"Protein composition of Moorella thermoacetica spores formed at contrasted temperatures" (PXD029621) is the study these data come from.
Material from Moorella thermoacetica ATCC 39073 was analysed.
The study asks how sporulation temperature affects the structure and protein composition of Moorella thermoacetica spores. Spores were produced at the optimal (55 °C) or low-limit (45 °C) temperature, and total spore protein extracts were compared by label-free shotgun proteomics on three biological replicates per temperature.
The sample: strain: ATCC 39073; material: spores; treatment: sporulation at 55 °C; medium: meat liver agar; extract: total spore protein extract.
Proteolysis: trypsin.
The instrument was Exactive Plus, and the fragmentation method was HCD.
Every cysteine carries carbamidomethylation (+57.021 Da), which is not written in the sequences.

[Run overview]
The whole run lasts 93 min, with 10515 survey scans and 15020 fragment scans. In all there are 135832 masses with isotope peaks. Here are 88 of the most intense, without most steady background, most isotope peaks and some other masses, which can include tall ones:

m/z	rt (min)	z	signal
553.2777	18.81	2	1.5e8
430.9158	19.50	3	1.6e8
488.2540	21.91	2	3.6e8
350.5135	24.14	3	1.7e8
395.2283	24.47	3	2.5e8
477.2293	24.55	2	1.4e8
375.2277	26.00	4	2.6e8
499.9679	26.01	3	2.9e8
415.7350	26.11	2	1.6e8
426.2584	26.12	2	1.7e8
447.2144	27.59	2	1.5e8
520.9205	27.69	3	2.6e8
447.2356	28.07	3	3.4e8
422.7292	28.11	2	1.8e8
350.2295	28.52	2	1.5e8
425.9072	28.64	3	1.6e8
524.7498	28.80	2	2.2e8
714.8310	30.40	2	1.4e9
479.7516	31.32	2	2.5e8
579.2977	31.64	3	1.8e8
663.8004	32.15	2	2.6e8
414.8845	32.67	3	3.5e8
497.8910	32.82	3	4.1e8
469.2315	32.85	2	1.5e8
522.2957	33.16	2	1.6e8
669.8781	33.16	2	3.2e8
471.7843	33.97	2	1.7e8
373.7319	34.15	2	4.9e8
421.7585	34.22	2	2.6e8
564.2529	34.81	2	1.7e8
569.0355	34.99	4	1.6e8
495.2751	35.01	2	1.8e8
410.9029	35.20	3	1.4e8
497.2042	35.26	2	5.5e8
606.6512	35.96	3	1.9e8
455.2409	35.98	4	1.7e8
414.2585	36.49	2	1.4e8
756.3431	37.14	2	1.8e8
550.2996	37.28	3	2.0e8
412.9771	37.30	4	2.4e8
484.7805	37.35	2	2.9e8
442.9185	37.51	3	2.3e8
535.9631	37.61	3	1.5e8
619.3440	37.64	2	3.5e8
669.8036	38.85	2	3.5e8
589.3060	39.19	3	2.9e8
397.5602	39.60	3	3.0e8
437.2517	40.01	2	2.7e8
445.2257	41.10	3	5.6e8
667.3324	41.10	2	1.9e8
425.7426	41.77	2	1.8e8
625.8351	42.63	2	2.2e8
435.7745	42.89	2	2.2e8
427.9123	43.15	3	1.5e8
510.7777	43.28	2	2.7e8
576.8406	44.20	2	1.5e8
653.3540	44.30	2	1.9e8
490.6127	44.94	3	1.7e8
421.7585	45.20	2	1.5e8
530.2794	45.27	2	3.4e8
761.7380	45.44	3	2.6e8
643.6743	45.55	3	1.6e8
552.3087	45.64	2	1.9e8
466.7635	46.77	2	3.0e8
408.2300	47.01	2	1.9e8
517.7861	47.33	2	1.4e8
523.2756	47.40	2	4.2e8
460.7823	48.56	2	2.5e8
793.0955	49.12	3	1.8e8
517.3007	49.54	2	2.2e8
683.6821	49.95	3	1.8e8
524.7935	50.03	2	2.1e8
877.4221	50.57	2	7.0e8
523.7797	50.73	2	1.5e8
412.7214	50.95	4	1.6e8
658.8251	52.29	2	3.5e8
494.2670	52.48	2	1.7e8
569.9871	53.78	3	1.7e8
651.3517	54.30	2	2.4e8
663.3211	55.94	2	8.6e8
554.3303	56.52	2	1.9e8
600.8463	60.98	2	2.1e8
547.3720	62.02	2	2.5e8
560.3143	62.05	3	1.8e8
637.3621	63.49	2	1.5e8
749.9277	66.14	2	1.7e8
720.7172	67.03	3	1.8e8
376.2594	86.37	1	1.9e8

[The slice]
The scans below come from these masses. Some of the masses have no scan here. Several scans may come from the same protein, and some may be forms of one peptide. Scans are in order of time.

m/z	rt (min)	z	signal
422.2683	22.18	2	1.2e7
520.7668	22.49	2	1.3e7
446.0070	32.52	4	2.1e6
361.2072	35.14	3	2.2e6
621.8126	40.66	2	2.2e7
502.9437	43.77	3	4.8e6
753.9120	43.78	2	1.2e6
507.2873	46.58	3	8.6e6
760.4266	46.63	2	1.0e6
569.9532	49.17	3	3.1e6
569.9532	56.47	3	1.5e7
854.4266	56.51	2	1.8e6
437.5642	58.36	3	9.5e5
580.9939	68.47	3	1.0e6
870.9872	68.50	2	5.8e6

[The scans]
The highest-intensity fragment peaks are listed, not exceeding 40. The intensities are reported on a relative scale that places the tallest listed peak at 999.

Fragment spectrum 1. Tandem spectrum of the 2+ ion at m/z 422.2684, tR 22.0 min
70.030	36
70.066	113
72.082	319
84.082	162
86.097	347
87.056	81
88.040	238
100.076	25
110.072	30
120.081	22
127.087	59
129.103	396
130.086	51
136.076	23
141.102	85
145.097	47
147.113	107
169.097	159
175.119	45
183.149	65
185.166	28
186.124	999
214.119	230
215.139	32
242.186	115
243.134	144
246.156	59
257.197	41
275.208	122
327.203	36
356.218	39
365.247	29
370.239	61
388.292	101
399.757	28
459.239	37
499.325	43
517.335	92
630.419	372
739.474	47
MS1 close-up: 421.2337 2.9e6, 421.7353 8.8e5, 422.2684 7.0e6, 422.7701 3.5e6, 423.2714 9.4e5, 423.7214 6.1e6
Assignment: NVLEIKK (confident)
From: 2-hydroxyglutaryl-CoA dehydratase, D-component (Moth_1446, Q2RII3)
Peak annotations:
- Imm-V, 72.082
- Imm-K-NH3, 84.082
- Imm-L/I, 86.097
- a1, 87.056
- y1-H2O, 129.103
- y1-NH3, 130.086
- y1, 147.113
- a2, 186.124
- b2, 214.119
- internal LE-CO, 215.139
- internal IK, 242.186
- internal LE, 243.134
- y2-H2O, 257.197
- y2, 275.208
- b3, 327.203
- internal LEI, 356.218
- y6(2+), 365.247
- y3, 388.292
- y4-H2O, 499.325
- y4, 517.335
- y5, 630.419

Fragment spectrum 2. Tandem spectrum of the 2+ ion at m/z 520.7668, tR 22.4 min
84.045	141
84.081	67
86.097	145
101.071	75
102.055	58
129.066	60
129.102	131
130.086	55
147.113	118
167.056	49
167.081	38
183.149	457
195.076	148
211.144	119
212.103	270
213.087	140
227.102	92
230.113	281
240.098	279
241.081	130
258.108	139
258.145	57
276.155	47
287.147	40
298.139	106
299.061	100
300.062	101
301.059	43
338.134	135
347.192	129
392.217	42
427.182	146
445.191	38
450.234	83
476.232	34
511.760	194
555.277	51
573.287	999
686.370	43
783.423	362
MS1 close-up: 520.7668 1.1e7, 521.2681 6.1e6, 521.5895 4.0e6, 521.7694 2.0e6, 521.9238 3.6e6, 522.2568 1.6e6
Assignment: QEPIPEAEK (confident)
From: 2-hydroxyglutaryl-CoA dehydratase, D-component (Moth_1446, Q2RII3)
Peak annotations:
- Imm-E-H2O, 84.045
- Imm-K-NH3, 84.081
- Imm-L/I, 86.097
- a1, 101.071
- Imm-E, 102.055
- y1-H2O, 129.102
- y1-NH3, 130.086
- y1, 147.113
- internal PI-CO, 183.149
- internal PI, 211.144
- internal EP, 227.102
- a2, 230.113
- b2-H2O, 240.098
- b2-NH3, 241.081
- b2, 258.108
- y2-H2O, 258.145
- y2, 276.155
- y5(2+), 287.147
- internal PEA, 298.139
- b3-NH3, 338.134
- y3, 347.192
- y7(2+), 392.217
- internal PEAE, 427.182
- b4-H2O, 450.234
- y4, 476.232
- precursor-H2O(2+), 511.760
- y5-H2O, 555.277
- y5, 573.287
- y6, 686.370
- y7, 783.423

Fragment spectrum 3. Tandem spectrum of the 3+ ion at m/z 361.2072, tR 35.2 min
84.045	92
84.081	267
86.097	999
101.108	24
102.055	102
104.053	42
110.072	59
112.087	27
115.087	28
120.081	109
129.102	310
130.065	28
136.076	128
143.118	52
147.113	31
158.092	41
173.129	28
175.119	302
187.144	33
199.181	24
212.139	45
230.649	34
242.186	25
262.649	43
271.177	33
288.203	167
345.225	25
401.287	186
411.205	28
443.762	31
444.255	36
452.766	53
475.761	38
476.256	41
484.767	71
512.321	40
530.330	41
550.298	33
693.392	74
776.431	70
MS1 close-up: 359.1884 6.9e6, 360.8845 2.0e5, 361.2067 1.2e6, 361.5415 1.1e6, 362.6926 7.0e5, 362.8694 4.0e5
Assignment: IKM[Oxidation]YELLR (confident)
From: 2-hydroxyglutaryl-CoA dehydratase, D-component (Moth_1446, Q2RII3)
Peak annotations:
- Imm-E-H2O, 84.045
- Imm-K-NH3, 84.081
- Imm-L/I, 86.097
- Imm-K, 101.108
- Imm-E, 102.055
- Imm-M, 104.053
- Imm-R-NH3, 112.087
- Imm-Y, 136.076
- y1-NH3, 158.092
- y1, 175.119
- b2, 242.186
- y2-NH3, 271.177
- y2, 288.203
- y3, 401.287
- y7-CH4SO(2+), 452.766
- y7-H2O(2+), 475.761
- y7-NH3(2+), 476.256
- y7(2+), 484.767
- y4-H2O, 512.321
- y4, 530.330
- y5, 693.392
- y6-CH4SO, 776.431

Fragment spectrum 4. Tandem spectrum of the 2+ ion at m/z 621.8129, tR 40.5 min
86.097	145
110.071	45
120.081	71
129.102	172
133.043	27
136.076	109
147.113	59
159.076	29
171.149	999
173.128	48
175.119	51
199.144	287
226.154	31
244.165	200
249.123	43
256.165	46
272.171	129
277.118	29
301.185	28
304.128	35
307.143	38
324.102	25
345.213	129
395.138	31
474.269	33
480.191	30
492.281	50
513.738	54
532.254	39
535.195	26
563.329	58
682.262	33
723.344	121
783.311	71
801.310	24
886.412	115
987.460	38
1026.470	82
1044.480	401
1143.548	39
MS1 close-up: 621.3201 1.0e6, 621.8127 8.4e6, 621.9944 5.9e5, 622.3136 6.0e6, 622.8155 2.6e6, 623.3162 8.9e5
Assignment: VVGTYCAFTPK (confident)
From: 2-hydroxyglutaryl-CoA dehydratase, D-component (Moth_1446, Q2RII3)
Peak annotations:
- Imm-F, 120.081
- y1-H2O, 129.102
- Imm-C(cam), 133.043
- Imm-Y, 136.076
- y1, 147.113
- internal GT, 159.076
- a2, 171.149
- b2, 199.144
- y2-H2O, 226.154
- y2, 244.165
- internal FT, 249.123
- b3, 256.165
- internal YC, 324.102
- y3, 345.213
- internal YCA, 395.138
- y4-H2O, 474.269
- internal CAFT, 480.191
- y4, 492.281
- y9-H2O(2+), 513.738
- y6, 723.344
- y7, 886.412
- y8, 987.460
- y9-H2O, 1026.470
- y9, 1044.480
- y10, 1143.548

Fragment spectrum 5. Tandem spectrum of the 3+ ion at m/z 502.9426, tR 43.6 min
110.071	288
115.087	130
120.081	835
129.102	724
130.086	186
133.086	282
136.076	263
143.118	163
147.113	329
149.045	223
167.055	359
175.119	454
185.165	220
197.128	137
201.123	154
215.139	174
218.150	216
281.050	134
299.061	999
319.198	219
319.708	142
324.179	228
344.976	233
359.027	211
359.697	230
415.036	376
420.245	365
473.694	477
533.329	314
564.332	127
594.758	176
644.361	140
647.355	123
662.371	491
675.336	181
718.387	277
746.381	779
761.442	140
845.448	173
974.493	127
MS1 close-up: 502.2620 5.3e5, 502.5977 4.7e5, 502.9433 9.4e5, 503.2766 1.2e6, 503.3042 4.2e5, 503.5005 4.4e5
Assignment: LEREFAVEITTAK (confident)
From: 2-hydroxyglutaryl-CoA dehydratase, D-component (Moth_1446, Q2RII3)
Peak annotations:
- Imm-F, 120.081
- y1-H2O, 129.102
- y1-NH3, 130.086
- y1, 147.113
- y2-NH3, 201.123
- a2, 215.139
- y2, 218.150
- y3, 319.198
- y4, 420.245
- y5, 533.329
- y6-H2O, 644.361
- y6, 662.371
- a6, 718.387
- b6, 746.381
- y7, 761.442
- b7, 845.448
- b8, 974.493

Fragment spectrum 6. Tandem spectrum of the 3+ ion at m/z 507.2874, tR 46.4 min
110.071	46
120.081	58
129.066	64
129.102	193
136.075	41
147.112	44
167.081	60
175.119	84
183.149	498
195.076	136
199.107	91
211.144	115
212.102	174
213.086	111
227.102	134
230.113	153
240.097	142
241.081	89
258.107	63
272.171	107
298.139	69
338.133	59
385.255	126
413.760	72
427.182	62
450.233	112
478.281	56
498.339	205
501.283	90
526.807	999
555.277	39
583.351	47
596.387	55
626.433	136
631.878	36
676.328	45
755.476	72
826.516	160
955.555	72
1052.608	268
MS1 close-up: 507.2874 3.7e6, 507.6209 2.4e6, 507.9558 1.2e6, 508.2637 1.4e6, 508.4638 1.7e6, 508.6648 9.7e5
Relative to scan 2, the neutral mass is about 479.32 Da heavier. Recurring here: that scan's b2. Moved by the same mass: that scan's y1 to 626.433 (y5 here), y2 to 755.476 (y6 here), y3 to 826.516 (y7 here), y4 to 955.555 (y8 here), y5 to 1052.608 (y9 here).
Assignment: QEPIPEAEKILPR (confident)
From: 2-hydroxyglutaryl-CoA dehydratase, D-component (Moth_1446, Q2RII3)
Peak annotations:
- y1, 175.119
- internal PI-CO, 183.149
- internal EP-CO, 199.107
- internal PI, 211.144
- internal EP, 227.102
- a2, 230.113
- b2-H2O, 240.097
- b2-NH3, 241.081
- b2, 258.107
- y2, 272.171
- internal PEA, 298.139
- b3-NH3, 338.133
- y3, 385.255
- y7(2+), 413.760
- internal PEAE, 427.182
- b4-H2O, 450.233
- y8(2+), 478.281
- y4, 498.339
- precursor-H2O(3+), 501.283
- y9(2+), 526.807
- internal PEAEK, 555.277
- y10(2+), 583.351
- y5, 626.433
- y11(2+), 631.878
- b6-H2O, 676.328
- y6, 755.476
- y7, 826.516
- y8, 955.555
- y9, 1052.608

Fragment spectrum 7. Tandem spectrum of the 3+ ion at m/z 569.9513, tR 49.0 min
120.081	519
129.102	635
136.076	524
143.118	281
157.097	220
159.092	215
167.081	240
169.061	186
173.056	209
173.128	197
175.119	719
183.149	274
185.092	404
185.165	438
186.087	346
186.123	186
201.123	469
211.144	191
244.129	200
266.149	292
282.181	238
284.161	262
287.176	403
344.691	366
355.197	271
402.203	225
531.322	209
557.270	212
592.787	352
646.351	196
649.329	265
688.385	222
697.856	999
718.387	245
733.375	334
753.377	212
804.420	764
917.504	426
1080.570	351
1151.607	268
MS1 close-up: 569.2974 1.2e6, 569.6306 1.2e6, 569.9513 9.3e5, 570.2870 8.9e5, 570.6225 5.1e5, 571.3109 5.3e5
Assignment: ANQPLAYFDDLRER (confident)
From: 2-hydroxyglutaryl-CoA dehydratase, D-component (Moth_1446, Q2RII3)
Peak annotations:
- Imm-F, 120.081
- Imm-Y, 136.076
- b2-NH3, 169.061
- y1, 175.119
- internal PL-CO, 183.149
- b2, 186.087
- internal PL, 211.144
- internal PLA, 282.181
- y4(2+), 287.176
- y5(2+), 344.691
- y6(2+), 402.203
- y8(2+), 557.270
- y9(2+), 592.787
- y10(2+), 649.329
- y11(2+), 697.856
- y12-NH3(2+), 753.377
Looks chimeric with: DGVPSVAYLSADEVKR, 3+, precursor 569.30. Ions: b2 173.056, y4 531.322, y5 646.351, y7 804.420, y8 917.504, y9 1080.570, y10 1151.607

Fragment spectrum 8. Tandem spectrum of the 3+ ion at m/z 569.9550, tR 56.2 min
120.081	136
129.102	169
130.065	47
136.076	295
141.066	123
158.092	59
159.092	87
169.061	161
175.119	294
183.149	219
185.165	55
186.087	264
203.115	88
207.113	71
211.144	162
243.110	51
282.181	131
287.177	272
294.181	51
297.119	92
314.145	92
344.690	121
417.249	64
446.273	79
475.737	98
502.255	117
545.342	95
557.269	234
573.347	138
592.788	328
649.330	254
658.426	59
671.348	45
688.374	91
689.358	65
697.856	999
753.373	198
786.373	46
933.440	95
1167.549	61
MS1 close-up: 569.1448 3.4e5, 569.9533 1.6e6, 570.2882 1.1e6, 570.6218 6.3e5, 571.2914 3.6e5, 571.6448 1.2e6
The same precursor as scan 7, but 7 min later. The peaks in common include scan 7's b2, y1, y4(2+), y5(2+), y8(2+), y9(2+), y10(2+) and y11(2+).
Assignment: ANQPLAYFDDLRER (confident)
From: 2-hydroxyglutaryl-CoA dehydratase, D-component (Moth_1446, Q2RII3)
Peak annotations:
- Imm-F, 120.081
- Imm-Y, 136.076
- a2, 158.092
- b2-NH3, 169.061
- y1, 175.119
- internal PL-CO, 183.149
- b2, 186.087
- internal PL, 211.144
- internal NQ, 243.110
- internal PLA, 282.181
- y4(2+), 287.177
- b3-NH3, 297.119
- b3, 314.145
- y5(2+), 344.690
- y7(2+), 475.737
- y8(2+), 557.269
- y4, 573.347
- y9(2+), 592.788
- y10(2+), 649.330
- y5-NH3, 671.348
- y5, 688.374
- y11(2+), 697.856
- y12-NH3(2+), 753.373
- y6-NH3, 786.373
- y7-NH3, 933.440
- y9-NH3, 1167.549

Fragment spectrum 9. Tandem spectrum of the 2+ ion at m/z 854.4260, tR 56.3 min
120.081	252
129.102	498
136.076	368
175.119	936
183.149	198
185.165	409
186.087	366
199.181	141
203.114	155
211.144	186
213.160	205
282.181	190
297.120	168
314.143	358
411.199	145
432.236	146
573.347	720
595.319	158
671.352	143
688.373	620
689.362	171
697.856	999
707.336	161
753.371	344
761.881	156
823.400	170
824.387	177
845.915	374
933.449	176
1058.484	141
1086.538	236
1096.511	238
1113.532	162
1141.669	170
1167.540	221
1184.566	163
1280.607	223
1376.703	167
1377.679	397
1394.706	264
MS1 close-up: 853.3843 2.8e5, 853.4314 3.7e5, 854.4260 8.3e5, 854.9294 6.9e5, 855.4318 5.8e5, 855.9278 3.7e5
Same neutral mass as scan 7, in a different charge state, but 7 min later. The peaks in common include that scan's b2, y1 and y11(2+).
Assignment: ANQPLAYFDDLRER (confident)
From: 2-hydroxyglutaryl-CoA dehydratase, D-component (Moth_1446, Q2RII3)
Peak annotations:
- Imm-F, 120.081
- Imm-Y, 136.076
- y1, 175.119
- internal PL-CO, 183.149
- b2, 186.087
- internal PL, 211.144
- internal PLA, 282.181
- b3-NH3, 297.120
- b3, 314.143
- b4, 411.199
- y4, 573.347
- b6, 595.319
- y5-NH3, 671.352
- y5, 688.373
- y11(2+), 697.856
- internal PLAYFD, 707.336
- y12-NH3(2+), 753.371
- y12(2+), 761.881
- precursor-NH3(2+), 845.915
- y7-NH3, 933.449
- y8-NH3, 1096.511
- y8, 1113.532
- y9-NH3, 1167.540
- y9, 1184.566
- y11-H2O, 1376.703
- y11-NH3, 1377.679
- y11, 1394.706

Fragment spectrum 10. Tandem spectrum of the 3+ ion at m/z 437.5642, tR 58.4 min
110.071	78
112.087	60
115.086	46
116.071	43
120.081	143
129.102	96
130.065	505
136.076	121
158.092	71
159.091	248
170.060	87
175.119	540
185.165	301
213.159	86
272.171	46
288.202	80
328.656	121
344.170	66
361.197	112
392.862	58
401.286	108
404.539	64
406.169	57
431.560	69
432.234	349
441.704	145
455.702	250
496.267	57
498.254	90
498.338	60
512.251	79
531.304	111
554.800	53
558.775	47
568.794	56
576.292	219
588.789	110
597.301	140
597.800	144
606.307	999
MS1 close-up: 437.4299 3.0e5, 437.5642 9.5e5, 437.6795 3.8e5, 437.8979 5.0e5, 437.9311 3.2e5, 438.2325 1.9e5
Assignment: QVGDSFFLELR (doubtful)
From: DUF5668 domain-containing protein (MOTE_17730, A0A1J5NHS0, Neomoorella thermoacetica), if the peptide is right
Peak annotations:
- Imm-R-NH3, 112.087
- Imm-F, 120.081
- y1-NH3, 158.092
- y1, 175.119
- y2, 288.202
- precursor-H2O(3+), 431.560

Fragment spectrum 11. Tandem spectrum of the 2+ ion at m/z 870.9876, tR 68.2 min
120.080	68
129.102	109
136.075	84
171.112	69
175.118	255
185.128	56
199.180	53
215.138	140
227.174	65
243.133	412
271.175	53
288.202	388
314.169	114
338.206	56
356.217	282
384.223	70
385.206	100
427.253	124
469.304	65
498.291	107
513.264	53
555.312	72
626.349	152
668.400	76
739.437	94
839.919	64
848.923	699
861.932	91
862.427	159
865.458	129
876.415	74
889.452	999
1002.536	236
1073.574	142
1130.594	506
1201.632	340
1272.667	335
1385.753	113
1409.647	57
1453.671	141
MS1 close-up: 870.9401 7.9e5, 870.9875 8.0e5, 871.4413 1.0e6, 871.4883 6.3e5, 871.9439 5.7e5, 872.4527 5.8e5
Assignment: ELIIAAGAIPVSLCGTR (confident)
From: 2-hydroxyglutaryl-CoA dehydratase, D-component (Moth_1446, Q2RII3)
Peak annotations:
- y1, 175.118
- internal IA, 185.128
- internal LI-CO, 199.180
- a2, 215.138
- internal LI, 227.174
- b2, 243.133
- b3-H2O, 338.206
- b3, 356.217
- b4, 469.304
- b7, 668.400
- b8, 739.437
- y8, 889.452
- y9, 1002.536
- y10, 1073.574
- y11, 1130.594
- y12, 1201.632
- y13, 1272.667
- y14, 1385.753

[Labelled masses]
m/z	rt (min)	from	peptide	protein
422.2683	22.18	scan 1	NVLEIKK	2-hydroxyglutaryl-CoA dehydratase, D-component (Q2RII3)
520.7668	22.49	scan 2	QEPIPEAEK	2-hydroxyglutaryl-CoA dehydratase, D-component (Q2RII3)
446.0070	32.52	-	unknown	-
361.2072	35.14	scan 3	IKM[Oxidation]YELLR	2-hydroxyglutaryl-CoA dehydratase, D-component (Q2RII3)
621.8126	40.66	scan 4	VVGTYCAFTPK	2-hydroxyglutaryl-CoA dehydratase, D-component (Q2RII3)
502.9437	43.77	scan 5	LEREFAVEITTAK	2-hydroxyglutaryl-CoA dehydratase, D-component (Q2RII3)
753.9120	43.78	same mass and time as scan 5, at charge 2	LEREFAVEITTAK	2-hydroxyglutaryl-CoA dehydratase, D-component (Q2RII3)
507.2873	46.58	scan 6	QEPIPEAEKILPR	2-hydroxyglutaryl-CoA dehydratase, D-component (Q2RII3)
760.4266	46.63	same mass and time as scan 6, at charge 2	QEPIPEAEKILPR	2-hydroxyglutaryl-CoA dehydratase, D-component (Q2RII3)
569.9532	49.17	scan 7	ANQPLAYFDDLRER	2-hydroxyglutaryl-CoA dehydratase, D-component (Q2RII3)
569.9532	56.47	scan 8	ANQPLAYFDDLRER	2-hydroxyglutaryl-CoA dehydratase, D-component (Q2RII3)
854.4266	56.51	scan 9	ANQPLAYFDDLRER	2-hydroxyglutaryl-CoA dehydratase, D-component (Q2RII3)
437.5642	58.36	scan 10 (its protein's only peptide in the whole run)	QVGDSFFLELR (only a guess)	DUF5668 domain-containing protein (A0A1J5NHS0), if the peptide is right (rests on one peptide)
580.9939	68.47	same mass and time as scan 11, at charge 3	ELIIAAGAIPVSLCGTR	2-hydroxyglutaryl-CoA dehydratase, D-component (Q2RII3)
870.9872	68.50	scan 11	ELIIAAGAIPVSLCGTR	2-hydroxyglutaryl-CoA dehydratase, D-component (Q2RII3)

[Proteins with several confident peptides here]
- Scans 1, 2, 3, 4, 5, 6, 7, 8, 9 and 11: 8 peptides of 2-hydroxyglutaryl-CoA dehydratase, D-component (Moth_1446, Q2RII3). These scans cover residues 2-22, 30-70, 107-114 and 148-160 of its 381 residues.